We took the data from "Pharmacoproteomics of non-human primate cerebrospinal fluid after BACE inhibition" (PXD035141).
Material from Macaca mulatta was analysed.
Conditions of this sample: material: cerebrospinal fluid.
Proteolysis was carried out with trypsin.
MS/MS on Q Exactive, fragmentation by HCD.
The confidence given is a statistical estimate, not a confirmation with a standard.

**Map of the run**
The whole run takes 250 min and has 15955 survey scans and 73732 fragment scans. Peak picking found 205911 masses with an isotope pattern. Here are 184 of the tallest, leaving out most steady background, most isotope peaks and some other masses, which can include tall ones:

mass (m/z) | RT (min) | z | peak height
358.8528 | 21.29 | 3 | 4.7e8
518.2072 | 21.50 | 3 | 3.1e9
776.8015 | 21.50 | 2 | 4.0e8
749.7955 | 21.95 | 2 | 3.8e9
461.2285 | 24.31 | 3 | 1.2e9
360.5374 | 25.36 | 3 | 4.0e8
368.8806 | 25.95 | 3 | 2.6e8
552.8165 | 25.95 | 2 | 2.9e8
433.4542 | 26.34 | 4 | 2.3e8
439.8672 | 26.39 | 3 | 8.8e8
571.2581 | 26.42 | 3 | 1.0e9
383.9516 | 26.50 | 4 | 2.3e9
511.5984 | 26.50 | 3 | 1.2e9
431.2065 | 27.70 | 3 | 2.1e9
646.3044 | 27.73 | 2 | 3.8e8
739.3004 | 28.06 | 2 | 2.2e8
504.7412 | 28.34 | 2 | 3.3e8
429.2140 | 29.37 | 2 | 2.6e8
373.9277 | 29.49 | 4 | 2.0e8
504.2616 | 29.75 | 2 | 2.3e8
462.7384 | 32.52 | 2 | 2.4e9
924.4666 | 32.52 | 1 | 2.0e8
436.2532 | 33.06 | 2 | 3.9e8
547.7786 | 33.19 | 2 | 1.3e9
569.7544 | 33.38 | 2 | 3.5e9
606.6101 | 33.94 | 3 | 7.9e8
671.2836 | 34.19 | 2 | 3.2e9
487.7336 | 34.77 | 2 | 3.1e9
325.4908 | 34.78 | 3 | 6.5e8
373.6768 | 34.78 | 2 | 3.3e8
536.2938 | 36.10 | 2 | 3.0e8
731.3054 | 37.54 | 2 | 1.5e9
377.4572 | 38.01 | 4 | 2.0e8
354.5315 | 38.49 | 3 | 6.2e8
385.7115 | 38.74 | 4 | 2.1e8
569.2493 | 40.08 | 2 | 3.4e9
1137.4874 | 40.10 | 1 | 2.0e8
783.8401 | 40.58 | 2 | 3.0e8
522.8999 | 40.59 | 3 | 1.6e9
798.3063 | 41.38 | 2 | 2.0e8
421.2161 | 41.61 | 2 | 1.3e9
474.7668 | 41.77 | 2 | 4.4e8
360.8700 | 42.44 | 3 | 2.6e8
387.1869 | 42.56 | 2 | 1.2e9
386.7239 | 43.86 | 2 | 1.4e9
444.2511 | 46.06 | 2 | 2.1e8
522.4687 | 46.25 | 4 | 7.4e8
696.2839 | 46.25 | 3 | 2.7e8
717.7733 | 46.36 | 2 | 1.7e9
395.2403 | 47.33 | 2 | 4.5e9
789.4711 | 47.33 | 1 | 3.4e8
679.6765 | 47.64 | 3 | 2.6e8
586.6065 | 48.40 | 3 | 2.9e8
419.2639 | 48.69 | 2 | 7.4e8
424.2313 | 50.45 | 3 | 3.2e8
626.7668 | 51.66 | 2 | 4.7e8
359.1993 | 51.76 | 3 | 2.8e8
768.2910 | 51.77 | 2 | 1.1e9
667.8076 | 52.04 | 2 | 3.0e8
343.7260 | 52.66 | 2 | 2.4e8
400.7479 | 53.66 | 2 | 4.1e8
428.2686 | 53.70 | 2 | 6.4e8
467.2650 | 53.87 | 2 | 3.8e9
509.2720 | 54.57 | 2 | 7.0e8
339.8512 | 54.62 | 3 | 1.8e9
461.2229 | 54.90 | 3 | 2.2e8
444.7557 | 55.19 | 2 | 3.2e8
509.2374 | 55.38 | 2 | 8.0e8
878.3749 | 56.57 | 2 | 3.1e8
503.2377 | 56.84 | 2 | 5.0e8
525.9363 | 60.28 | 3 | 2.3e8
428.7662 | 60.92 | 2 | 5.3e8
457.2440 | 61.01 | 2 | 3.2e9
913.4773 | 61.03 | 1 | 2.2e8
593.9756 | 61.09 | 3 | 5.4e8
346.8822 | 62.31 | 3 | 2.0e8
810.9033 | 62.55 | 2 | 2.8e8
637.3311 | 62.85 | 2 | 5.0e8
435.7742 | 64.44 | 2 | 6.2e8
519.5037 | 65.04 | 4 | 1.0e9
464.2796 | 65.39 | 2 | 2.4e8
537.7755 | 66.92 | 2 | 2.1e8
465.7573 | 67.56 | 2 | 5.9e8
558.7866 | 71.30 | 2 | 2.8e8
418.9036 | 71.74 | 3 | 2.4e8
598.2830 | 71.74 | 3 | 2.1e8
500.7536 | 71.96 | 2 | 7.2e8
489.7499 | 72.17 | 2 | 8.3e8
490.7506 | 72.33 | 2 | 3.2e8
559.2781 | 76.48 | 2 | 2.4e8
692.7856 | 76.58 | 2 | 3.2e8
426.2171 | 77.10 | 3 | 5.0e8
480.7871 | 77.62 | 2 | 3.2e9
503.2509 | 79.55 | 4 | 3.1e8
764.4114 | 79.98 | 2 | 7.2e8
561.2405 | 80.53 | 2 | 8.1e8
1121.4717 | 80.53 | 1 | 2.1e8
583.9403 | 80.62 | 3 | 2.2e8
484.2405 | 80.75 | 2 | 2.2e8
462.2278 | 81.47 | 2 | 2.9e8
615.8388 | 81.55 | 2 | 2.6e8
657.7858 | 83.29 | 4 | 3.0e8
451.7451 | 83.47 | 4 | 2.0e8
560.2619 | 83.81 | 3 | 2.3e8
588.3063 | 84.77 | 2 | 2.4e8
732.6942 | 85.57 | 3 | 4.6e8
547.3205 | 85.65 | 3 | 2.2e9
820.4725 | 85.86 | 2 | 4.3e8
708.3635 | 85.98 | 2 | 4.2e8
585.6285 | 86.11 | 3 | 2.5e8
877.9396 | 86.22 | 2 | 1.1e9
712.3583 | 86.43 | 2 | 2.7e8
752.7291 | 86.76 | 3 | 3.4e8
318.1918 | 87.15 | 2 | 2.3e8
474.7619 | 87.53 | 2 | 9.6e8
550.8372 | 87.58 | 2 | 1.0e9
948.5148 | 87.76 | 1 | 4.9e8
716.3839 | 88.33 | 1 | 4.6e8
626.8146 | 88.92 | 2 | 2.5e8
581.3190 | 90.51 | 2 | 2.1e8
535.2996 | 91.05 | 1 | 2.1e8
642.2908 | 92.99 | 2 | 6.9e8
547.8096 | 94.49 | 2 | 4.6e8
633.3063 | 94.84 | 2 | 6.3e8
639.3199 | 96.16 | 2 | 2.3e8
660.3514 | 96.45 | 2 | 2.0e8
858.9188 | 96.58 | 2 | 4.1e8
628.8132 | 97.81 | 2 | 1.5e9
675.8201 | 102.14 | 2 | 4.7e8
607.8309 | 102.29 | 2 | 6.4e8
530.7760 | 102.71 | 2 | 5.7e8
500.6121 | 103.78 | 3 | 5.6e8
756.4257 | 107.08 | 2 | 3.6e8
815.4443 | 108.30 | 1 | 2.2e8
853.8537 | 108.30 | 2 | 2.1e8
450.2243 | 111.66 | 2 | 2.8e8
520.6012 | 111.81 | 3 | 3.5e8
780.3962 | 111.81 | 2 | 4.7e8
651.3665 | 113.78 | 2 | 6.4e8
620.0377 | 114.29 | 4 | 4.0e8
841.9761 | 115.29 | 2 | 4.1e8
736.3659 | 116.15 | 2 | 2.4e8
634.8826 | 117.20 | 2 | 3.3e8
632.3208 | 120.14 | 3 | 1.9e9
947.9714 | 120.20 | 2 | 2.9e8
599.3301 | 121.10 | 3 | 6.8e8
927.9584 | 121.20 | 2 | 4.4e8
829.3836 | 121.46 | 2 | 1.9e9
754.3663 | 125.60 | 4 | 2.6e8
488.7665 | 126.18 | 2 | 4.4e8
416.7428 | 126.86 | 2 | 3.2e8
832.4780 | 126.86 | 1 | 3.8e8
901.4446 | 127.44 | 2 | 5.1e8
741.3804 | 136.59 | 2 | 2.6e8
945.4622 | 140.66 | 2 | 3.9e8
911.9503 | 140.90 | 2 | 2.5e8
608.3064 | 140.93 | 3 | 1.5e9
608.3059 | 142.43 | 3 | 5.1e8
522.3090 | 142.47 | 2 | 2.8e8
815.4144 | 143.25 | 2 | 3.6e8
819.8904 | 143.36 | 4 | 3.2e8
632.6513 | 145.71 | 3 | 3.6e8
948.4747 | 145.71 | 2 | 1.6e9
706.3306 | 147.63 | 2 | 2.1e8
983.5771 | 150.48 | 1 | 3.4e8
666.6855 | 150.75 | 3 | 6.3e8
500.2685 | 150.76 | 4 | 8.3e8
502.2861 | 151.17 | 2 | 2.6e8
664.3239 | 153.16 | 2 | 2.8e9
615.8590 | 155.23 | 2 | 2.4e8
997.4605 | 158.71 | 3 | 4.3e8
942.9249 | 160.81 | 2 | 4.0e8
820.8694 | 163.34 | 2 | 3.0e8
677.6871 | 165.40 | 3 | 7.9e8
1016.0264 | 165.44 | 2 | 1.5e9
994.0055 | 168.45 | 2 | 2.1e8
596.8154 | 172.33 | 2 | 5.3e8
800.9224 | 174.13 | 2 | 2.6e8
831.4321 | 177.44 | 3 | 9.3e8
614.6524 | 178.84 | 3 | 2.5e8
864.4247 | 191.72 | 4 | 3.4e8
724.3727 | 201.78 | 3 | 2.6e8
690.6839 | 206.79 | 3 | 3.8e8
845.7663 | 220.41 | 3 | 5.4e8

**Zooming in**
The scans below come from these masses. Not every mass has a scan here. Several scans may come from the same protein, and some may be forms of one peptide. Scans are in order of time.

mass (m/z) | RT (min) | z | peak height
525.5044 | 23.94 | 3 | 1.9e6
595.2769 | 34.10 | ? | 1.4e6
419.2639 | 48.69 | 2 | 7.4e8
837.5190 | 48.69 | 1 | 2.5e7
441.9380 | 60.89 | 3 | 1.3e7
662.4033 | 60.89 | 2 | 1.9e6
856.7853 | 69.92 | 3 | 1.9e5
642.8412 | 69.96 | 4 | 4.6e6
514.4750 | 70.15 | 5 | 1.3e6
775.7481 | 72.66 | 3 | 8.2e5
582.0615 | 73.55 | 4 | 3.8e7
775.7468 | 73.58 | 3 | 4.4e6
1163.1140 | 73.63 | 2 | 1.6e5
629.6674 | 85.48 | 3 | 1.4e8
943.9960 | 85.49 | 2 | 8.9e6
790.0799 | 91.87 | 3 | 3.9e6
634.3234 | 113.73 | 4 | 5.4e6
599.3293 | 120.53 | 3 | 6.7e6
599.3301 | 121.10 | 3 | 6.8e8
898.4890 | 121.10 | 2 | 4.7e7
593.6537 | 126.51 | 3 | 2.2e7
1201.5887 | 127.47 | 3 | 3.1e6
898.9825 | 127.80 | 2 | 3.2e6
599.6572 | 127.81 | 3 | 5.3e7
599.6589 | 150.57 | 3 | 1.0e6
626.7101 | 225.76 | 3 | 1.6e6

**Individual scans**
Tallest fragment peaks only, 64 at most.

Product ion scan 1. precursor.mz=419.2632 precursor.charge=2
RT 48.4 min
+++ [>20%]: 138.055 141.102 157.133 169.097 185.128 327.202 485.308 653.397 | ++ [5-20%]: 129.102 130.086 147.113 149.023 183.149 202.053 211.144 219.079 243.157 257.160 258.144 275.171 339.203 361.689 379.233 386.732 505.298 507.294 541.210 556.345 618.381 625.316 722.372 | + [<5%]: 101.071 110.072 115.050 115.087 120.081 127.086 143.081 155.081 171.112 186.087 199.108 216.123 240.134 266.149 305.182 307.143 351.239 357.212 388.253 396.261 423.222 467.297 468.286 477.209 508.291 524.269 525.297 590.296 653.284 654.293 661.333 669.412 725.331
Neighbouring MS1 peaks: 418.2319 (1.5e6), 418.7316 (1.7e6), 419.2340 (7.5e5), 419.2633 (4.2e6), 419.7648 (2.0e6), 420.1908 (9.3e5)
Top hit: ALPAPIQK
Assignment confidence: 0.99
Source protein: IGHG1*03 (IGHG1, A0AA48P936)
Interpreted peaks: 147.113: y1; 275.171: y2; 388.253: y3; 485.308: y4; 243.157: y4(2+); 556.345: y5; 653.397: y6; 327.202: y6(2+); 185.128: b2; 129.102: y1-H2O; 130.086: y1-NH3; 257.160: y2-H2O; 258.144: y2-NH3; 467.297: y4-H2O; 468.286: y4-NH3; 157.133: a2; 141.102: internal PA-CO; 169.097: internal PA; 183.149: internal LP-CO; 211.144: internal LP; 266.149: internal PAP; 339.203: internal PIQ; 379.233: internal LPAP; 507.294: internal PAPIQ; 101.071: imm. Q

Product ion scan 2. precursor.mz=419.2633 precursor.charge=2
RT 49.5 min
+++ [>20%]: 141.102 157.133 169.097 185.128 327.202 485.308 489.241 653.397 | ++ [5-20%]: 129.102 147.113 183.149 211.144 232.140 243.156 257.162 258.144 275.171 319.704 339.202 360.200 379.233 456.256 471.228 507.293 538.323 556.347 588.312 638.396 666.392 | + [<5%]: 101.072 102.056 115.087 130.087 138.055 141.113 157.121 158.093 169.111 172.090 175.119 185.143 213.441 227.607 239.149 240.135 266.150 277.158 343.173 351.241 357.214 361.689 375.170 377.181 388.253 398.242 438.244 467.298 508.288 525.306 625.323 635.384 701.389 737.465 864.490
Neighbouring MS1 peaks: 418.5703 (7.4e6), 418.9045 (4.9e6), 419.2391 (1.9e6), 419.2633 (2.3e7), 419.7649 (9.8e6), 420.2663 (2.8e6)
The same precursor as scan 1. The peaks in common include that scan's y1, y2, y3, y4, y4(2+), y5, y6 and y6(2+).
Top hit: ALPAPIQK
Assignment confidence: 0.99
Source protein: IGHG1*03 (IGHG1, A0AA48P936)
Interpreted peaks: 147.113: y1; 275.171: y2; 388.253: y3; 485.308: y4; 243.156: y4(2+); 556.347: y5; 653.397: y6; 327.202: y6(2+); 185.128: b2; 129.102: y1-H2O; 130.087: y1-NH3; 257.162: y2-H2O; 258.144: y2-NH3; 467.298: y4-H2O; 157.133: a2; 141.102: internal PA-CO; 169.097: internal PA; 183.149: internal LP-CO; 211.144: internal LP; 266.150: internal PAP; 339.202: internal PIQ; 379.233: internal LPAP; 507.293: internal PAPIQ; 101.072: imm. Q

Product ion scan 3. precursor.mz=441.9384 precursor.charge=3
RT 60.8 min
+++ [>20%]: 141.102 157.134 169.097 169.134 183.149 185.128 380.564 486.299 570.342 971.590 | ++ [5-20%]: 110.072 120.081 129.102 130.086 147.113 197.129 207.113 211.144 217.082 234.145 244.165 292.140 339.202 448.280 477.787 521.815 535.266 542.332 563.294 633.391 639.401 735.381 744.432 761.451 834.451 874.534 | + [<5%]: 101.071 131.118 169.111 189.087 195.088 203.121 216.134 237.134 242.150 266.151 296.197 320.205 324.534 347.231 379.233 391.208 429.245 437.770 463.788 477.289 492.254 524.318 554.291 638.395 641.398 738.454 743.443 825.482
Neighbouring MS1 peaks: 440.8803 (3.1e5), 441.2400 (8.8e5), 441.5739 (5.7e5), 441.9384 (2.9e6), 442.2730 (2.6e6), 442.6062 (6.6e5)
Against scan 2, this peptide measures about 486.28 Da heavier. Shared peaks include that scan's b2 and y1. Moved by the same mass, divided by the ion's charge: that scan's y2 to 761.451 (y6 here), y3 to 874.534 (y7 here), y4 to 971.590 (y8 here), y4(2+) to 486.299 (y8(2+) here), y6(2+) to 570.342 (y10(2+) here).
Top hit: ALPAPIQK[Carbamidomethyl]TISK
Assignment confidence: 0.90
Source protein: IGHG1*03 (IGHG1, A0AA48P936)
Interpreted peaks: 147.113: y1; 234.145: y2; 347.231: y3; 448.280: y4; 633.391: y5; 761.451: y6; 874.534: y7; 437.770: y7(2+); 971.590: y8; 486.299: y8(2+); 521.815: y9(2+); 570.342: y10(2+); 380.564: y10(3+); 185.128: b2; 129.102: y1-H2O; 130.086: y1-NH3; 216.134: y2-H2O; 743.443: y6-H2O; 744.432: y6-NH3; 477.289: y8-H2O(2+); 477.787: y8-NH3(2+); 157.134: a2; 141.102: internal PA-CO; 169.097: internal PA; 183.149: internal LP-CO; 211.144: internal LP; 242.150: internal IQ; 266.151: internal PAP; 339.202: internal PIQ; 379.233: internal LPAP; 524.318: internal PIQK[Carbamidomethyl]; 738.454: internal PIQK[Carbamidomethyl]TI; 101.071: imm. Q

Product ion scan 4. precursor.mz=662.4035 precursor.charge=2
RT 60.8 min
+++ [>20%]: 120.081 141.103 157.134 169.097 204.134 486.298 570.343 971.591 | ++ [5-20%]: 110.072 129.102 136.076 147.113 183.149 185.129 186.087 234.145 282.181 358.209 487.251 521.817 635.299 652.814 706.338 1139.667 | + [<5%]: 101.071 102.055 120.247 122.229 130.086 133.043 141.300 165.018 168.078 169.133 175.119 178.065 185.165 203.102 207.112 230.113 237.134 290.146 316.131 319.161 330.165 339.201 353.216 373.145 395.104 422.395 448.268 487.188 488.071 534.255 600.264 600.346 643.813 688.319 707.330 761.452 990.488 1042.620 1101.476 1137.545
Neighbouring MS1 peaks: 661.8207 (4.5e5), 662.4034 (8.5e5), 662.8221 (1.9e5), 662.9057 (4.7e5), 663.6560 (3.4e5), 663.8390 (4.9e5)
The same neutral mass as scan 3, in a different charge state and at about the same time. The peaks in common include that scan's b2, y1, y2, y6, y8, y8(2+), y9(2+) and y10(2+).
Top hit: ALPAPIQK[Carbamidomethyl]TISK
Assignment confidence: 0.70
Source protein: IGHG1*03 (IGHG1, A0AA48P936), if the peptide is right
Interpreted peaks: 147.113: y1; 234.145: y2; 761.452: y6; 971.591: y8; 486.298: y8(2+); 1042.620: y9; 521.817: y9(2+); 1139.667: y10; 570.343: y10(2+); 185.129: b2; 282.181: b3; 353.216: b4; 129.102: y1-H2O; 130.086: y1-NH3; 157.134: a2; 141.103: internal PA-CO; 169.097: internal PA; 339.201: internal PIQ; 101.071: imm. Q

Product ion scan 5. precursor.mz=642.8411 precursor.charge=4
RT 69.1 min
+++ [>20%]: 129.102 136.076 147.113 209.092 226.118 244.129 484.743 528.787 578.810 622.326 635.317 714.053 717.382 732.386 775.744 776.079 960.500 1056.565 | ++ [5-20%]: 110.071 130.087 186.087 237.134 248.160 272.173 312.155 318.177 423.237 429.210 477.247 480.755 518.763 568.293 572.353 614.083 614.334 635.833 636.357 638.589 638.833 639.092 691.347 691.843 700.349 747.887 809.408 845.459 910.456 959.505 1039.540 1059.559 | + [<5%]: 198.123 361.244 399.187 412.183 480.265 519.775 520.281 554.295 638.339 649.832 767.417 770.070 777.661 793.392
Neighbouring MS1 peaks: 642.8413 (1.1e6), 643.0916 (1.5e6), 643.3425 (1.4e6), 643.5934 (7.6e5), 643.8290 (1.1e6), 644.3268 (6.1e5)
Top hit: DKGQPREPQVYTLPPSREELTK
Assignment confidence: 0.99
Source protein: IGHG1*03 (IGHG1, A0AA48P936)
Interpreted peaks: 147.113: y1; 248.160: y2; 361.244: y3; 959.505: y8; 480.265: y8(2+); 1056.565: y9; 528.787: y9(2+); 717.382: y12(2+); 554.295: y14(3+); 714.053: y18(3+); 775.744: y20(3+); 614.083: y21(4+); 244.129: b2; 429.210: b4; 518.763: b9(2+); 568.293: b10(2+); 649.832: b11(2+); 700.349: b12(2+); 129.102: y1-H2O; 130.087: y1-NH3; 237.134: y4-NH3(2+); 1039.540: y9-NH3; 519.775: y9-H2O(2+); 520.281: y9-NH3(2+); 226.118: b2-H2O; 412.183: b4-NH3; 793.392: b7-H2O; 691.347: b12-H2O(2+); 691.843: b12-NH3(2+); 747.887: b13-H2O(2+); 638.339: p-H2O(4+); 638.589: p-NH3(4+); 186.087: internal GQ; 136.076: imm. Y; 614.334: y21(4+)+i; 776.079: y20(3+)+i

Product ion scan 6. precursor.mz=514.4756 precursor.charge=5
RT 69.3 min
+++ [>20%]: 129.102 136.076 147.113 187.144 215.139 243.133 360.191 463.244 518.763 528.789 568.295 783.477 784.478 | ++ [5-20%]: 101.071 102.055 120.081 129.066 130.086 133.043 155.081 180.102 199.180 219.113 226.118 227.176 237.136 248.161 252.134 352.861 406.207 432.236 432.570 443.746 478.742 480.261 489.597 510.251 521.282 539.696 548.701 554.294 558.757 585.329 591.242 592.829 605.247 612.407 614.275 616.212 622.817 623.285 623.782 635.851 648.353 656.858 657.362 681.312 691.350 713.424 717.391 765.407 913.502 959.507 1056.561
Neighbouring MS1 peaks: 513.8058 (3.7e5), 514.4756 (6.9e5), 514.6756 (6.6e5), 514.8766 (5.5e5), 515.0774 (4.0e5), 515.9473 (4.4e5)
Same neutral mass as scan 5, at another charge and at about the same time. The peaks in common include scan 5's y1, y2, y8, y8(2+), y9, y9(2+), y12(2+) and y14(3+).
Top hit: DKGQPREPQVYTLPPSREELTK
Assignment confidence: 0.90
Source protein: IGHG1*03 (IGHG1, A0AA48P936)
Interpreted peaks: 147.113: y1; 248.161: y2; 959.507: y8; 480.261: y8(2+); 1056.561: y9; 528.789: y9(2+); 352.861: y9(3+); 585.329: y10(2+); 635.851: y11(2+); 717.391: y12(2+); 554.294: y14(3+); 406.207: b7(2+); 518.763: b9(2+); 568.295: b10(2+); 129.102: y1-H2O; 130.086: y1-NH3; 237.136: y4-NH3(2+); 226.118: b2-H2O; 510.251: b9-NH3(2+); 691.350: b12-H2O(2+); 187.144: internal TL-CO; 215.139: internal TL; 243.133: internal EL; 101.071: imm. Q; 102.055: imm. E; 136.076: imm. Y

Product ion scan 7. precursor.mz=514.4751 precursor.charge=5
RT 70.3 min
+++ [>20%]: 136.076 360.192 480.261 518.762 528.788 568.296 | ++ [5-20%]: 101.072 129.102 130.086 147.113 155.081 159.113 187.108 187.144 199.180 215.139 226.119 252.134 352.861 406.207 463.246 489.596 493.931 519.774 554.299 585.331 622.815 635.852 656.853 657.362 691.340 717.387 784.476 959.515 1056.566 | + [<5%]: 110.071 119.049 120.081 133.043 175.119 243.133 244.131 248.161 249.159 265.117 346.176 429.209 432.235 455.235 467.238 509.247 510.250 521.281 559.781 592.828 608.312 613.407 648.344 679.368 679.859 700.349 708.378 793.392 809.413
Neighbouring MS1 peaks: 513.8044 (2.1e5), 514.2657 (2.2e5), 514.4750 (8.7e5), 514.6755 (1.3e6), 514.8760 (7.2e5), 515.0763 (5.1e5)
Same precursor as scan 6. Recurring here: that scan's y8(2+), y9, y9(2+), y9(3+), y10(2+), y11(2+), y12(2+) and y14(3+).
Top hit: DKGQPREPQVYTLPPSREELTK
Assignment confidence: 0.99
Source protein: IGHG1*03 (IGHG1, A0AA48P936)
Interpreted peaks: 147.113: y1; 248.161: y2; 959.515: y8; 480.261: y8(2+); 1056.566: y9; 528.788: y9(2+); 352.861: y9(3+); 585.331: y10(2+); 635.852: y11(2+); 717.387: y12(2+); 554.299: y14(3+); 244.131: b2; 429.209: b4; 406.207: b7(2+); 518.762: b9(2+); 346.176: b9(3+); 568.296: b10(2+); 700.349: b12(2+); 467.238: b12(3+); 129.102: y1-H2O; 130.086: y1-NH3; 708.378: y12-H2O(2+); 226.119: b2-H2O; 793.392: b7-H2O; 510.250: b9-NH3(2+); 559.781: b10-NH3(2+); 691.340: b12-H2O(2+); 187.144: internal TL-CO; 215.139: internal TL; 243.133: internal EL; 265.117: internal YT; 608.312: internal PREPQ; 101.072: imm. Q; 136.076: imm. Y

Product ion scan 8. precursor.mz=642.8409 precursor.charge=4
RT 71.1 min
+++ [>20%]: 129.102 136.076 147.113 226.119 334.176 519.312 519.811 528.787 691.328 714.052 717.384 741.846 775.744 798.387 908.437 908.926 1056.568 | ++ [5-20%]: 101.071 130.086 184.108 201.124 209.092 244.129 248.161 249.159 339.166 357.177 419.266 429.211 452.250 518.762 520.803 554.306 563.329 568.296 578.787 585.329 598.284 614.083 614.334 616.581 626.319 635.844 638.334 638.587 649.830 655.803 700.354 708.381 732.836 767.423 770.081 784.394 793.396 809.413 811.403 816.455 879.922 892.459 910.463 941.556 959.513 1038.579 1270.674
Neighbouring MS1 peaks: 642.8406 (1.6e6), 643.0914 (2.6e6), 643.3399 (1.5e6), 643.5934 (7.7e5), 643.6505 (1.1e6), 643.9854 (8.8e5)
Same precursor as scan 5, but 2 min later. The peaks in common include that scan's y8, y9, y9(2+), y12(2+), y14(3+), y18(3+), y20(3+) and y21(4+).
Top hit: DKGQPREPQVYTLPPSREELTK
Assignment confidence: 0.99
Source protein: IGHG1*03 (IGHG1, A0AA48P936)
Interpreted peaks: 147.113: y1; 248.161: y2; 959.513: y8; 1056.568: y9; 528.787: y9(2+); 585.329: y10(2+); 717.384: y12(2+); 554.306: y14(3+); 714.052: y18(3+); 775.744: y20(3+); 614.083: y21(4+); 244.129: b2; 429.211: b4; 811.403: b7; 518.762: b9(2+); 568.296: b10(2+); 649.830: b11(2+); 700.354: b12(2+); 129.102: y1-H2O; 130.086: y1-NH3; 708.381: y12-H2O(2+); 226.119: b2-H2O; 793.396: b7-H2O; 638.334: p-H2O(4+); 638.587: p-NH3(4+); 101.071: imm. Q; 136.076: imm. Y; 614.334: y21(4+)+i

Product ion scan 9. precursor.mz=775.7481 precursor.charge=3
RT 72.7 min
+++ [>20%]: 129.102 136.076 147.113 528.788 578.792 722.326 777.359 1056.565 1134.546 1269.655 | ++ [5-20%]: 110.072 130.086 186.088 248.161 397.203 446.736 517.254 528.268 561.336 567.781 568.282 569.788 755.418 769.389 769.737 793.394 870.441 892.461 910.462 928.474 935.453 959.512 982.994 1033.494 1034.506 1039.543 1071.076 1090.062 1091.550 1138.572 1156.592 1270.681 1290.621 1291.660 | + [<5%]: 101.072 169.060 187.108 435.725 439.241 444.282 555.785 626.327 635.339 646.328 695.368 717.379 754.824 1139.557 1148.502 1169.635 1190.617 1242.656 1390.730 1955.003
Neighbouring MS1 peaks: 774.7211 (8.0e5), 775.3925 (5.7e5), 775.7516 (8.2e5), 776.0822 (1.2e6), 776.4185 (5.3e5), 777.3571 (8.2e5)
Compared with scan 8, this peptide measures about 243.11 Da lighter. The peaks in common include that scan's y1, y2, y8, y9, y9(2+) and y12(2+). Shifted by that mass, divided by the ion's charge: that scan's b7 to 568.282 (b5 here), b9(2+) to 397.203 (b7(2+) here), b10(2+) to 446.736 (b8(2+) here), b11(2+) to 528.268 (b9(2+) here), b12(2+) to 578.792 (b10(2+) here).
Top hit: GQPREPQVYTLPPSREELTK
Assignment confidence: 0.99
Source protein: IGHG1*03 (IGHG1, A0AA48P936)
Interpreted peaks: 147.113: y1; 248.161: y2; 959.512: y8; 1056.565: y9; 528.788: y9(2+); 1169.635: y10; 1270.681: y11; 717.379: y12(2+); 186.088: b2; 439.241: b4; 568.282: b5; 793.394: b7; 397.203: b7(2+); 892.461: b8; 446.736: b8(2+); 528.268: b9(2+); 1156.592: b10; 578.792: b10(2+); 1269.655: b11; 635.339: b11(2+); 982.994: b17(2+); 1039.543: b18(2+); 1090.062: b19(2+); 129.102: y1-H2O; 130.086: y1-NH3; 169.060: b2-NH3; 1138.572: b10-H2O; 1139.557: b10-NH3; 569.788: b10-H2O(2+); 626.327: b11-H2O(2+); 769.737: p-H2O(3+); 101.072: imm. Q; 136.076: imm. Y

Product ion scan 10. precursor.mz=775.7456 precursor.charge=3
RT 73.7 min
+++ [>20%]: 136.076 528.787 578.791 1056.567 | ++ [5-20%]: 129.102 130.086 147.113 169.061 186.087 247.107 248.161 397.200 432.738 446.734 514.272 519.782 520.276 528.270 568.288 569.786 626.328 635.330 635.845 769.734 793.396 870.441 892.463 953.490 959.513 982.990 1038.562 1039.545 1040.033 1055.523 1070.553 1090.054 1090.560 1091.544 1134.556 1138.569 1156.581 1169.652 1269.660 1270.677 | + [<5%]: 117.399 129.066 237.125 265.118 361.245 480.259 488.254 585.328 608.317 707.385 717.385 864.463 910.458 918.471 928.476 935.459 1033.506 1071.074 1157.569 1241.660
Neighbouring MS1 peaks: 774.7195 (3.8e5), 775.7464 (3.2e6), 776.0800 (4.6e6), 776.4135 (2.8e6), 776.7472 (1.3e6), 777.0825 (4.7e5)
The same precursor as scan 9. The peaks in common include that scan's b19(2+), y1, y2, y8, y9, y9(2+), y10 and y12(2+).
Top hit: GQPREPQVYTLPPSREELTK
Assignment confidence: 0.99
Source protein: IGHG1*03 (IGHG1, A0AA48P936)
Interpreted peaks: 147.113: y1; 248.161: y2; 361.245: y3; 959.513: y8; 480.259: y8(2+); 1056.567: y9; 528.787: y9(2+); 1169.652: y10; 585.328: y10(2+); 635.845: y11(2+); 717.385: y12(2+); 186.087: b2; 568.288: b5; 793.396: b7; 397.200: b7(2+); 892.463: b8; 446.734: b8(2+); 1055.523: b9; 528.270: b9(2+); 1156.581: b10; 578.791: b10(2+); 1269.660: b11; 635.330: b11(2+); 918.471: b16(2+); 982.990: b17(2+); 1039.545: b18(2+); 1090.054: b19(2+); 129.102: y1-H2O; 130.086: y1-NH3; 1038.562: y9-H2O; 519.782: y9-H2O(2+); 520.276: y9-NH3(2+); 169.061: b2-NH3; 1138.569: b10-H2O; 569.786: b10-H2O(2+); 626.328: b11-H2O(2+); 864.463: a8; 1241.660: a11; 769.734: p-H2O(3+); 237.125: internal YT-CO; 247.107: internal YT-H2O; 265.118: internal YT; 608.317: internal PREPQ; 707.385: internal PREPQV; 136.076: imm. Y; 1090.560: b19(2+)+i

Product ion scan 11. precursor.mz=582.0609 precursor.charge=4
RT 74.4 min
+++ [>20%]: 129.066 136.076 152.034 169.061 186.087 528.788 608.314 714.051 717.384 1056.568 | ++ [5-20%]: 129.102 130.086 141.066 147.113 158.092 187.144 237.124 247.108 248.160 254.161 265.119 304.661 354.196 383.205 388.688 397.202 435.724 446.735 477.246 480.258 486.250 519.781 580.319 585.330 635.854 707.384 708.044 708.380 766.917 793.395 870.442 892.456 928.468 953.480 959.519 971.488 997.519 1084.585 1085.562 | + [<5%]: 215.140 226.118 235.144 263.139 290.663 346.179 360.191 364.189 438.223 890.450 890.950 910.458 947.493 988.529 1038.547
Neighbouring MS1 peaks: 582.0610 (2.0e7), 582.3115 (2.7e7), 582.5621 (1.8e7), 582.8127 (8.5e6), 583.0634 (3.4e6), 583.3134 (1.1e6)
Same neutral mass as scan 10, in a different charge state. Recurring here: scan 10's y2, y8, y8(2+), y9, y9(2+), y10(2+), y11(2+) and y12(2+).
Top hit: GQPREPQVYTLPPSREELTK
Assignment confidence: 0.90
Source protein: IGHG1*03 (IGHG1, A0AA48P936)
Interpreted peaks: 147.113: y1; 248.160: y2; 959.519: y8; 480.258: y8(2+); 1056.568: y9; 528.788: y9(2+); 585.330: y10(2+); 635.854: y11(2+); 717.384: y12(2+); 766.917: y13(2+); 714.051: y18(3+); 186.087: b2; 793.395: b7; 397.202: b7(2+); 892.456: b8; 446.735: b8(2+); 129.102: y1-H2O; 130.086: y1-NH3; 519.781: y9-H2O(2+); 708.380: y12-H2O(2+); 169.061: b2-NH3; 388.688: b7-NH3(2+); 438.223: b8-NH3(2+); 158.092: a2; 187.144: internal TL-CO; 215.140: internal TL; 226.118: internal QP; 235.144: internal VY-CO; 237.124: internal YT-CO; 247.108: internal YT-H2O; 254.161: internal PR; 263.139: internal VY; 265.119: internal YT; 364.189: internal VYT; 383.205: internal PRE; 608.314: internal PREPQ; 707.384: internal PREPQV; 136.076: imm. Y

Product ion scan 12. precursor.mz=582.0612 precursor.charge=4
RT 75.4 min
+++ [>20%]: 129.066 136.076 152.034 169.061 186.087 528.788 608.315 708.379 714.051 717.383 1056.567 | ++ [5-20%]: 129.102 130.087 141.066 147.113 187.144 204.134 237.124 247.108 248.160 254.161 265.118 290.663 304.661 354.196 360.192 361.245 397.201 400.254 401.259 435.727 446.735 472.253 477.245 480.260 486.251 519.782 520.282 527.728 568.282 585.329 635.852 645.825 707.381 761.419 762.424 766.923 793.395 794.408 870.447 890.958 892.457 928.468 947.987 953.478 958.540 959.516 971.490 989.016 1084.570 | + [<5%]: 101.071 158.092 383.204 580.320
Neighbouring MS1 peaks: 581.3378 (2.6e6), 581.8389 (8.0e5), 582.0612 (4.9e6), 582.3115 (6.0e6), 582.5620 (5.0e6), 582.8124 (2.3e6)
Same neutral mass as scan 10, in a different charge state, but 2 min later. The peaks in common include scan 10's y3, y8, y8(2+), y9, y9(2+), y10(2+), y11(2+) and y12(2+).
Top hit: GQPREPQVYTLPPSREELTK
Assignment confidence: 0.99
Source protein: IGHG1*03 (IGHG1, A0AA48P936)
Interpreted peaks: 147.113: y1; 248.160: y2; 361.245: y3; 959.516: y8; 480.260: y8(2+); 1056.567: y9; 528.788: y9(2+); 585.329: y10(2+); 635.852: y11(2+); 717.383: y12(2+); 766.923: y13(2+); 714.051: y18(3+); 186.087: b2; 568.282: b5; 793.395: b7; 397.201: b7(2+); 892.457: b8; 446.735: b8(2+); 129.102: y1-H2O; 130.087: y1-NH3; 519.782: y9-H2O(2+); 708.379: y12-H2O(2+); 169.061: b2-NH3; 158.092: a2; 237.124: internal YT-CO; 247.108: internal YT-H2O; 254.161: internal PR; 265.118: internal YT; 383.204: internal PRE; 608.315: internal PREPQ; 707.381: internal PREPQV; 101.071: imm. Q; 136.076: imm. Y; 520.282: y9-H2O(2+)+i

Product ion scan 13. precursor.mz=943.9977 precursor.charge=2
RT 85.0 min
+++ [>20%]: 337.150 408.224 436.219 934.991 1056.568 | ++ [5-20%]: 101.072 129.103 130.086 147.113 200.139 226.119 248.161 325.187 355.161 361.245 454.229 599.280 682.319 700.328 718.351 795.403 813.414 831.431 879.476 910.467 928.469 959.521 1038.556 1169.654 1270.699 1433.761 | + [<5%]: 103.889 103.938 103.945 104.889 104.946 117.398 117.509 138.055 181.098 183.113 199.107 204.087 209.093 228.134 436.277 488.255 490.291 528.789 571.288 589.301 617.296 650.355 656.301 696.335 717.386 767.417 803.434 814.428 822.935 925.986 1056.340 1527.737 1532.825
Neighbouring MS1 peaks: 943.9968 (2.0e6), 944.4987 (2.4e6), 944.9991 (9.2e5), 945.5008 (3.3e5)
Compared with scan 11, the neutral mass is about 438.23 Da lighter. Recurring here: scan 11's y1, y2, y8, y9, y9(2+) and y12(2+). Shifted by that mass: that scan's b7 to 355.161 (b3 here), b8 to 454.229 (b4 here).
Top hit: EPQVYTLPPSREELTK
Assignment confidence: 0.99
Source protein: IGHG1*03 (IGHG1, A0AA48P936)
Interpreted peaks: 147.113: y1; 248.161: y2; 361.245: y3; 490.291: y4; 959.521: y8; 1056.568: y9; 528.789: y9(2+); 1169.654: y10; 1270.699: y11; 1433.761: y12; 717.386: y12(2+); 1532.825: y13; 879.476: y15(2+); 355.161: b3; 454.229: b4; 617.296: b5; 831.431: b7; 129.103: y1-H2O; 130.086: y1-NH3; 1038.556: y9-H2O; 209.093: b2-H2O; 337.150: b3-H2O; 436.219: b4-H2O; 599.280: b5-H2O; 700.328: b6-H2O; 813.414: b7-H2O; 910.467: b8-H2O; 199.107: a2; 589.301: a5; 803.434: a7; 934.991: p-H2O(2+); 200.139: internal QV-CO; 226.119: internal PQ; 228.134: internal QV; 325.187: internal PQV; 696.335: internal PPSREE; 101.072: imm. Q

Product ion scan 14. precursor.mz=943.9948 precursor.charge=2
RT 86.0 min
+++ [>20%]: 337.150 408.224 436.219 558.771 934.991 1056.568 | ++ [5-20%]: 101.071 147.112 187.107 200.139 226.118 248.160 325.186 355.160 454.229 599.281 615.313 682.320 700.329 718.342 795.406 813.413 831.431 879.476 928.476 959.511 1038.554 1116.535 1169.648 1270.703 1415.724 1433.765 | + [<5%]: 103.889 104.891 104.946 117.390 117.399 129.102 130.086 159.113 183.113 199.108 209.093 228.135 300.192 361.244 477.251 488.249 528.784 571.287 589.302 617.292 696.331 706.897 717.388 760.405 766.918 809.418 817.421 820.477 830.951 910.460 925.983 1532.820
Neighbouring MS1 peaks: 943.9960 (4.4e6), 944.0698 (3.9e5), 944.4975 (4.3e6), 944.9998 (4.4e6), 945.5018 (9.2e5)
Same precursor as scan 13. Recurring here: scan 13's y9, y9(2+), y10, y11, y12, y12(2+), y13 and y15(2+).
Top hit: EPQVYTLPPSREELTK
Assignment confidence: 0.99
Source protein: IGHG1*03 (IGHG1, A0AA48P936)
Interpreted peaks: 147.112: y1; 248.160: y2; 361.244: y3; 959.511: y8; 1056.568: y9; 528.784: y9(2+); 1169.648: y10; 1270.703: y11; 1433.765: y12; 717.388: y12(2+); 1532.820: y13; 766.918: y13(2+); 830.951: y14(2+); 879.476: y15(2+); 355.160: b3; 454.229: b4; 617.292: b5; 718.342: b6; 831.431: b7; 928.476: b8; 129.102: y1-H2O; 130.086: y1-NH3; 1038.554: y9-H2O; 209.093: b2-H2O; 337.150: b3-H2O; 436.219: b4-H2O; 599.281: b5-H2O; 700.329: b6-H2O; 813.413: b7-H2O; 910.460: b8-H2O; 199.108: a2; 934.991: p-H2O(2+); 200.139: internal QV-CO; 226.118: internal PQ; 228.135: internal QV; 325.186: internal PQV; 488.249: internal PQVY; 696.331: internal PPSREE; 101.071: imm. Q

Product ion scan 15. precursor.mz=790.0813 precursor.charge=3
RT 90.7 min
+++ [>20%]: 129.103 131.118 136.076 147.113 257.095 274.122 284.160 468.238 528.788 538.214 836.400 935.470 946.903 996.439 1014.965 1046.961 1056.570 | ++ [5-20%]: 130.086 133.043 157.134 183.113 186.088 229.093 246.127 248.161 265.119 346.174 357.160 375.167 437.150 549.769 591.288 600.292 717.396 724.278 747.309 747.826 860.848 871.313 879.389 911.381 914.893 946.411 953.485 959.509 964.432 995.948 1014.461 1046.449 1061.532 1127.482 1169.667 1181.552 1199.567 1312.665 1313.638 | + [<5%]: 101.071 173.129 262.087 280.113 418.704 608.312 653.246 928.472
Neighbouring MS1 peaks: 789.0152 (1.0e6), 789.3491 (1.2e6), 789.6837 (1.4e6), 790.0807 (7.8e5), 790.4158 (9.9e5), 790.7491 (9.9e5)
Top hit: [Carbamyl]-GQPREPQVYTLPPSREELTK
Assignment confidence: 0.30
Source protein: IGHG1*03 (IGHG1, A0AA48P936), if the peptide is right
Interpreted peaks: 147.113: y1; 248.161: y2; 959.509: y8; 1056.570: y9; 528.788: y9(2+); 229.093: b2; 836.400: b7; 418.704: b7(2+); 935.470: b8; 468.238: b8(2+); 549.769: b9(2+); 600.292: b10(2+); 1312.665: b11; 129.103: y1-H2O; 130.086: y1-NH3; 591.288: b10-H2O(2+); 265.119: internal YT; 608.312: internal PREPQ; 101.071: imm. Q; 136.076: imm. Y

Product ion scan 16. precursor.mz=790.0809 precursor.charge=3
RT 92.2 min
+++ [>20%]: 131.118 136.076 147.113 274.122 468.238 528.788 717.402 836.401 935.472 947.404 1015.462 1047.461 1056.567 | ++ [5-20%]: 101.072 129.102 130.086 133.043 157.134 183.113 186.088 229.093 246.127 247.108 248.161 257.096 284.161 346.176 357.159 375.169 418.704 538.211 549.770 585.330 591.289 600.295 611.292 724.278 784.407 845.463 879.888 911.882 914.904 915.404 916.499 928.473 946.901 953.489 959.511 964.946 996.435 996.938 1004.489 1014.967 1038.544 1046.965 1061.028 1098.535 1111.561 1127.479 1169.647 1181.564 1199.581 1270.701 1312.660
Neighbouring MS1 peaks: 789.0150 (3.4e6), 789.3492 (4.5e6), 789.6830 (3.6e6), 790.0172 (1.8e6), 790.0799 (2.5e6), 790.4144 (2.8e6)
Against scan 9, this peptide measures about 43.00 Da heavier. Shared peaks include scan 9's y1, y2, y8, y9, y9(2+), y10 and y11. Shifted by that mass, divided by the ion's charge: that scan's b2 to 229.093, b5 to 611.292, b7 to 836.401, b7(2+) to 418.704, b8 to 935.472.
Top hit: [Carbamyl]-GQPREPQVYTLPPSREELTK
Assignment confidence: 0.50
Source protein: IGHG1*03 (IGHG1, A0AA48P936), if the peptide is right
Interpreted peaks: 147.113: y1; 248.161: y2; 959.511: y8; 1056.567: y9; 528.788: y9(2+); 1169.647: y10; 585.330: y10(2+); 1270.701: y11; 229.093: b2; 611.292: b5; 836.401: b7; 418.704: b7(2+); 935.472: b8; 468.238: b8(2+); 1098.535: b9; 549.770: b9(2+); 1199.581: b10; 600.295: b10(2+); 1312.660: b11; 1004.489: b17(2+); 1111.561: b19(2+); 129.102: y1-H2O; 130.086: y1-NH3; 1181.564: b10-H2O; 591.289: b10-H2O(2+); 784.407: p-NH3(3+); 101.072: imm. Q; 136.076: imm. Y

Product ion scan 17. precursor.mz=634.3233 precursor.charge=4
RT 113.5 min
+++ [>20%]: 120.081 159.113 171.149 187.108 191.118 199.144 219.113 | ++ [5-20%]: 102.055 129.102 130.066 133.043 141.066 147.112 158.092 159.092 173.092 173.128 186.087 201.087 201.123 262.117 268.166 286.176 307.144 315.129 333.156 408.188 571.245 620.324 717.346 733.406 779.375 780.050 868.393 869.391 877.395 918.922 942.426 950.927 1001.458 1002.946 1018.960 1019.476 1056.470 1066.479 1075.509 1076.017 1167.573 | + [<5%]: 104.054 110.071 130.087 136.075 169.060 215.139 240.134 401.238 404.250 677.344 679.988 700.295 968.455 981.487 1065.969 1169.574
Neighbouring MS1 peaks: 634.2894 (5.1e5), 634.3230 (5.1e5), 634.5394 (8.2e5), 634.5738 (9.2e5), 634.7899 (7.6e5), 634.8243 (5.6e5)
Top hit: VVSVLTVTHQDWLNGK[Carbamidomethyl]EYTC[Carbamidomethyl]K
Assignment confidence: 0.70
Source protein: IGHG1*03 (IGHG1, A0AA48P936), if the peptide is right
Interpreted peaks: 147.112: y1; 307.144: y2; 408.188: y3; 571.245: y4; 700.295: y5; 942.426: y7; 1056.470: y8; 1169.574: y9; 868.393: y13(2+); 918.922: y14(2+); 968.455: y15(2+); 1018.960: y16(2+); 1075.509: y17(2+); 717.346: y17(3+); 779.375: y19(3+); 199.144: b2; 286.176: b3; 129.102: y1-H2O; 130.087: y1-NH3; 268.166: b3-H2O; 171.149: a2; 401.238: internal SVLT; 102.055: imm. E; 110.071: imm. H; 133.043: imm. C(cam); 136.075: imm. Y; 159.092: imm. W; 1076.017: y17(2+)+i

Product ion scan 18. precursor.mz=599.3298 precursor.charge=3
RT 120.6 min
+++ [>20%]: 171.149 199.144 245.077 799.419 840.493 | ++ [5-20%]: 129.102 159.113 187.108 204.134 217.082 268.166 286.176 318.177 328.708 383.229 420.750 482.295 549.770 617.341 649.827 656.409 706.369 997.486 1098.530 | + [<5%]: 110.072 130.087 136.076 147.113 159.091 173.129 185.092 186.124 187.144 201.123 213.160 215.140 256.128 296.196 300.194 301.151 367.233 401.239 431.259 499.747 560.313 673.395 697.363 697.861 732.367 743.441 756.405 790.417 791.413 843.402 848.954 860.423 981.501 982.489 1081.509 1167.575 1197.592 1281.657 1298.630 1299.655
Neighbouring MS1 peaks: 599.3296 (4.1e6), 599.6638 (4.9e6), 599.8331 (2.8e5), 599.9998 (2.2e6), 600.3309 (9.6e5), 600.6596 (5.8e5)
Top hit: VVSVLTVTHQDWLNGK
Assignment confidence: 0.99
Source protein: IGHG1*03 (IGHG1, A0AA48P936)
Interpreted peaks: 147.113: y1; 204.134: y2; 318.177: y3; 431.259: y4; 617.341: y5; 732.367: y6; 860.423: y7; 997.486: y8; 1098.530: y9; 549.770: y9(2+); 1197.592: y10; 649.827: y11(2+); 706.369: y12(2+); 799.419: y14(2+); 848.954: y15(2+); 199.144: b2; 286.176: b3; 129.102: y1-H2O; 130.087: y1-NH3; 186.124: y2-H2O; 187.108: y2-NH3; 301.151: y3-NH3; 843.402: y7-NH3; 1081.509: y9-NH3; 697.363: y12-H2O(2+); 697.861: y12-NH3(2+); 790.417: y14-H2O(2+); 268.166: b3-H2O; 367.233: b4-H2O; 171.149: a2; 173.129: internal TV-CO; 187.144: internal LT-CO; 201.123: internal TV; 213.160: internal VL; 215.140: internal LT; 300.194: internal SVL; 401.239: internal SVLT; 110.072: imm. H; 159.091: imm. W

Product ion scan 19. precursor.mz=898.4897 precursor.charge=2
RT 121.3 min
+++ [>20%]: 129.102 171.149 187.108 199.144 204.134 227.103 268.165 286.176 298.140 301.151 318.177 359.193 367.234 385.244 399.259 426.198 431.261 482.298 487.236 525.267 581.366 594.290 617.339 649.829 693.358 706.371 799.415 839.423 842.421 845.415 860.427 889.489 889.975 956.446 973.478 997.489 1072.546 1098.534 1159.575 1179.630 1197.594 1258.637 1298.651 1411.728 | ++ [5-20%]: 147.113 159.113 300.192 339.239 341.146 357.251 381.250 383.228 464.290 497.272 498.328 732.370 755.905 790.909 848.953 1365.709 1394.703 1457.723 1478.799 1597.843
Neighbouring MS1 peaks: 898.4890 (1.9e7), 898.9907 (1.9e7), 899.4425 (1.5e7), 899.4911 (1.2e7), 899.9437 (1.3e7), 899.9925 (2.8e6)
The same neutral mass as scan 18, at another charge. Recurring here: that scan's y7, y8, y9, y10, y11(2+), y12(2+), y14(2+) and y15(2+).
Top hit: VVSVLTVTHQDWLNGK
Assignment confidence: 0.99
Source protein: IGHG1*03 (IGHG1, A0AA48P936)
Interpreted peaks: 147.113: y1; 204.134: y2; 318.177: y3; 431.261: y4; 617.339: y5; 732.370: y6; 860.427: y7; 997.489: y8; 1098.534: y9; 1197.594: y10; 1298.651: y11; 649.829: y11(2+); 1411.728: y12; 706.371: y12(2+); 755.905: y13(2+); 1597.843: y14; 799.415: y14(2+); 848.953: y15(2+); 199.144: b2; 286.176: b3; 385.244: b4; 498.328: b5; 1179.630: b11; 1365.709: b12; 1478.799: b13; 129.102: y1-H2O; 187.108: y2-NH3; 301.151: y3-NH3; 842.421: y7-H2O; 1394.703: y12-NH3; 790.909: y14-NH3(2+); 268.165: b3-H2O; 367.234: b4-H2O; 581.366: b6-H2O; 171.149: a2; 357.251: a4; 889.489: p-H2O(2+); 889.975: p-NH3(2+); 300.192: internal SVL; 399.259: internal VSVL

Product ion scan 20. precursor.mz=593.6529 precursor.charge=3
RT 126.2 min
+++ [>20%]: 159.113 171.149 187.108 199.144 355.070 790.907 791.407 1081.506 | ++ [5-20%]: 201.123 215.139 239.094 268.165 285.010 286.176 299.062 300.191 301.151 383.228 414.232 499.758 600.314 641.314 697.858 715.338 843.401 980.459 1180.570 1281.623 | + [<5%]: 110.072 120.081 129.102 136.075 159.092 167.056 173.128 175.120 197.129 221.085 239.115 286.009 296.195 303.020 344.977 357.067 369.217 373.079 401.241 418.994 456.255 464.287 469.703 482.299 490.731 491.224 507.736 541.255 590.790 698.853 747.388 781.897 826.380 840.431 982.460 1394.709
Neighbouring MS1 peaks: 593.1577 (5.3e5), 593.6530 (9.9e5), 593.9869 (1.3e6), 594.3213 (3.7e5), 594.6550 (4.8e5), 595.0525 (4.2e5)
Relative to scan 19, the neutral mass is about 17.03 Da lighter. Shared peaks include scan 19's b2 and b3. Shifted by that mass: that scan's y3 to 301.151, y4 to 414.232, y5 to 600.314, y6 to 715.338, y7 to 843.401.
Top hit: VVSVLTVTHQDWLN[Ammonia-loss]GK
Assignment confidence: 0.55
Source protein: IGHG1*03 (IGHG1, A0AA48P936), if the peptide is right
Interpreted peaks: 301.151: y3; 414.232: y4; 600.314: y5; 715.338: y6; 843.401: y7; 980.459: y8; 490.731: y8(2+); 1081.506: y9; 541.255: y9(2+); 1180.570: y10; 590.790: y10(2+); 1281.623: y11; 641.314: y11(2+); 1394.709: y12; 697.858: y12(2+); 747.388: y13(2+); 790.907: y14(2+); 199.144: b2; 286.176: b3; 129.102: y1-H2O; 187.108: y2-NH3; 826.380: y7-NH3; 781.897: y14-H2O(2+); 268.165: b3-H2O; 171.149: a2; 173.128: internal TV-CO; 197.129: internal LT-H2O; 201.123: internal TV; 215.139: internal LT; 239.115: internal TH; 300.191: internal SVL; 401.241: internal SVLT; 110.072: imm. H; 159.092: imm. W; 791.407: y14(2+)+i

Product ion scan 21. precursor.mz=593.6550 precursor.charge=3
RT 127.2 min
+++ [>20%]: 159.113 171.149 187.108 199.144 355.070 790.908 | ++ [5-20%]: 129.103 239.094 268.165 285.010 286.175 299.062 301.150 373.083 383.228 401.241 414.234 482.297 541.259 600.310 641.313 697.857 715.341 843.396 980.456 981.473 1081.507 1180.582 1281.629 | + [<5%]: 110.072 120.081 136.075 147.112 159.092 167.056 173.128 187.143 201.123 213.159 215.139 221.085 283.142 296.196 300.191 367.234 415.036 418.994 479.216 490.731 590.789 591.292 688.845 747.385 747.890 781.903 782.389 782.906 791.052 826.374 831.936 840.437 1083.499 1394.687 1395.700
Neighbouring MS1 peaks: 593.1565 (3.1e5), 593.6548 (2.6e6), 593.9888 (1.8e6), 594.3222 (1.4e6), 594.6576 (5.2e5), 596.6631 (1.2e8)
Against scan 19, this peptide measures about 17.02 Da lighter. The peaks in common include scan 19's b2, b3 and y1. Shifted by that mass: scan 19's y3 to 301.150, y4 to 414.234, y5 to 600.310, y6 to 715.341, y7 to 843.396.
Top hit: VVSVLTVTHQDWLN[Ammonia-loss]GK
Assignment confidence: 0.55
Source protein: IGHG1*03 (IGHG1, A0AA48P936), if the peptide is right
Interpreted peaks: 147.112: y1; 301.150: y3; 414.234: y4; 600.310: y5; 715.341: y6; 843.396: y7; 980.456: y8; 490.731: y8(2+); 1081.507: y9; 541.259: y9(2+); 1180.582: y10; 590.789: y10(2+); 1281.629: y11; 641.313: y11(2+); 1394.687: y12; 697.857: y12(2+); 747.385: y13(2+); 790.908: y14(2+); 840.437: y15(2+); 199.144: b2; 286.175: b3; 129.103: y1-H2O; 187.108: y2-NH3; 283.142: y3-H2O; 826.374: y7-NH3; 688.845: y12-H2O(2+); 781.903: y14-H2O(2+); 782.389: y14-NH3(2+); 831.936: y15-NH3(2+); 268.165: b3-H2O; 367.234: b4-H2O; 171.149: a2; 173.128: internal TV-CO; 187.143: internal LT-CO; 201.123: internal TV; 213.159: internal VL; 215.139: internal LT; 300.191: internal SVL; 401.241: internal SVLT; 110.072: imm. H; 159.092: imm. W; 591.292: y10(2+)+i; 747.890: y13(2+)+i; 1395.700: y12+i

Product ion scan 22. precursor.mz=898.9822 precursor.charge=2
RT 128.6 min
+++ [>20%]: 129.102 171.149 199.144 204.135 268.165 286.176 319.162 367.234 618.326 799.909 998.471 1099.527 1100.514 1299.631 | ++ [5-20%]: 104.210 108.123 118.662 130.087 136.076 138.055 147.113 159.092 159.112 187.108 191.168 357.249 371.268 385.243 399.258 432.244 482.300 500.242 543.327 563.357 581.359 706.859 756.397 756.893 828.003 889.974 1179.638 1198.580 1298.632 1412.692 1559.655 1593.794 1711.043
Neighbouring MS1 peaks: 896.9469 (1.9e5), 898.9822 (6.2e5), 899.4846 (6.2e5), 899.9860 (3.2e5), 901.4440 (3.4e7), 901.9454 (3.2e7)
Against scan 18, this peptide measures about 0.98 Da heavier. Shared peaks include that scan's b2, b3, y1 and y2. Moved by the same mass: that scan's y3 to 319.162, y4 to 432.244, y5 to 618.326, y8 to 998.471, y9 to 1099.527.
Top hit: VVSVLTVTHQDWLN[Deamidated]GK
Assignment confidence: 0.99
Source protein: IGHG1*03 (IGHG1, A0AA48P936)
Interpreted peaks: 147.113: y1; 204.135: y2; 319.162: y3; 432.244: y4; 618.326: y5; 998.471: y8; 1099.527: y9; 1198.580: y10; 1299.631: y11; 706.859: y12(2+); 756.397: y13(2+); 799.909: y14(2+); 199.144: b2; 286.176: b3; 385.243: b4; 1179.638: b11; 129.102: y1-H2O; 130.087: y1-NH3; 187.108: y2-NH3; 268.165: b3-H2O; 367.234: b4-H2O; 581.359: b6-H2O; 171.149: a2; 357.249: a4; 889.974: p-H2O(2+); 399.258: internal VSVL; 159.092: imm. W

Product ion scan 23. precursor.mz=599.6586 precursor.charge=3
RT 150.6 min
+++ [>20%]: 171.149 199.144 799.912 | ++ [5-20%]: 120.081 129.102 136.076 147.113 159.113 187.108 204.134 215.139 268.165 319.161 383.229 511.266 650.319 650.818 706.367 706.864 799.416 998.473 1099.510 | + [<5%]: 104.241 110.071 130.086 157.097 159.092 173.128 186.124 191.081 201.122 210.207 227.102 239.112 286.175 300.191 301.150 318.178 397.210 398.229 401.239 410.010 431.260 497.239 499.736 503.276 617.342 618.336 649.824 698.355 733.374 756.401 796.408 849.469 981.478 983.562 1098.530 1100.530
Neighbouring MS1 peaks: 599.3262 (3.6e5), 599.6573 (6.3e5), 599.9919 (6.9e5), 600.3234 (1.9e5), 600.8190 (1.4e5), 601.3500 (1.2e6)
The same neutral mass as scan 22, at another charge, but 22 min later. Recurring here: scan 22's y2, y3, y5, y8, y9, y12(2+), y13(2+) and y14(2+).
Top hit: VVSVLTVTHQDWLN[Deamidated]GK
Assignment confidence: 0.75
Alternative assignments: VVSVLTVTHQ[Deamidated]DWLNGK (prob. 0.20)
Too few site-determining ions to place the modification firmly.
Source protein: IGHG1*03 (IGHG1, A0AA48P936)
Interpreted peaks (first sequence): 147.113: y1; 204.134: y2; 319.161: y3; 618.336: y5; 998.473: y8; 499.736: y8(2+); 1099.510: y9; 650.319: y11(2+); 706.864: y12(2+); 756.401: y13(2+); 799.912: y14(2+); 199.144: b2; 286.175: b3; 129.102: y1-H2O; 130.086: y1-NH3; 186.124: y2-H2O; 187.108: y2-NH3; 301.150: y5-NH3(2+); 698.355: y12-NH3(2+); 268.165: b3-H2O; 171.149: a2; 173.128: internal TV-CO; 201.122: internal TV; 215.139: internal LT; 239.112: internal TH; 300.191: internal SVL; 401.239: internal SVLT; 110.071: imm. H; 159.092: imm. W; 650.818: y11(2+)+i

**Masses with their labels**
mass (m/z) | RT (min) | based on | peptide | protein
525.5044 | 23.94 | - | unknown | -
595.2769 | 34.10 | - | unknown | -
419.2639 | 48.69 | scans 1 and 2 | ALPAPIQK | IGHG1
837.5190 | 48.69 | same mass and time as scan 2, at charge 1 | ALPAPIQK | IGHG1
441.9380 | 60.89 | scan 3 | ALPAPIQK[Carbamidomethyl]TISK | IGHG1
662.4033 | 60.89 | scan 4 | ALPAPIQK[Carbamidomethyl]TISK (uncertain) | IGHG1, if the peptide is right
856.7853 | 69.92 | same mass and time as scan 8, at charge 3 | DKGQPREPQVYTLPPSREELTK | IGHG1
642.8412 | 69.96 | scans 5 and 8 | DKGQPREPQVYTLPPSREELTK | IGHG1
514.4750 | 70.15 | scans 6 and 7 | DKGQPREPQVYTLPPSREELTK | IGHG1
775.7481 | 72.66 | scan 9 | GQPREPQVYTLPPSREELTK | IGHG1
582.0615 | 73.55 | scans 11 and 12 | GQPREPQVYTLPPSREELTK | IGHG1
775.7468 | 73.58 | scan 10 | GQPREPQVYTLPPSREELTK | IGHG1
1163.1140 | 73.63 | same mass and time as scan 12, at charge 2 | GQPREPQVYTLPPSREELTK | IGHG1
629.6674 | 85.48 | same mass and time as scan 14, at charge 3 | EPQVYTLPPSREELTK | IGHG1
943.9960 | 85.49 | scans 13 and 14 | EPQVYTLPPSREELTK | IGHG1
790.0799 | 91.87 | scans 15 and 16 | [Carbamyl]-GQPREPQVYTLPPSREELTK (uncertain) | IGHG1, if the peptide is right
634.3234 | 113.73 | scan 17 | VVSVLTVTHQDWLNGK[Carbamidomethyl]EYTC[Carbamidomethyl]K (uncertain) | IGHG1, if the peptide is right
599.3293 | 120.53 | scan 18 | VVSVLTVTHQDWLNGK | IGHG1
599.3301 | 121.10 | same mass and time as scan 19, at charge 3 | VVSVLTVTHQDWLNGK | IGHG1
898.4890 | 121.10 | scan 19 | VVSVLTVTHQDWLNGK | IGHG1
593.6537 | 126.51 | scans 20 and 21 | VVSVLTVTHQDWLN[Ammonia-loss]GK (uncertain) | IGHG1, if the peptide is right
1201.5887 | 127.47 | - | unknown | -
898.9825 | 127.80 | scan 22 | VVSVLTVTHQDWLN[Deamidated]GK | IGHG1
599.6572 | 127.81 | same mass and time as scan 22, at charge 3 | VVSVLTVTHQDWLN[Deamidated]GK | IGHG1
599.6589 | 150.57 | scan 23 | VVSVLTVTHQDWLN[Deamidated]GK (site uncertain) | IGHG1
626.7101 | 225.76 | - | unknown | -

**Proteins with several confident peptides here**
- Scans 1, 2, 3, 5, 6, 7, 8, 9, 10, 11, 12, 13, 14, 18, 19, 22 and 23: 6 peptides of IGHG1*03 (IGHG1, A0AA48P936). These scans cover residues 187-202 and 212-245 of its 332 residues. Scans 4, 15, 16, 17, 20 and 21 may belong here too.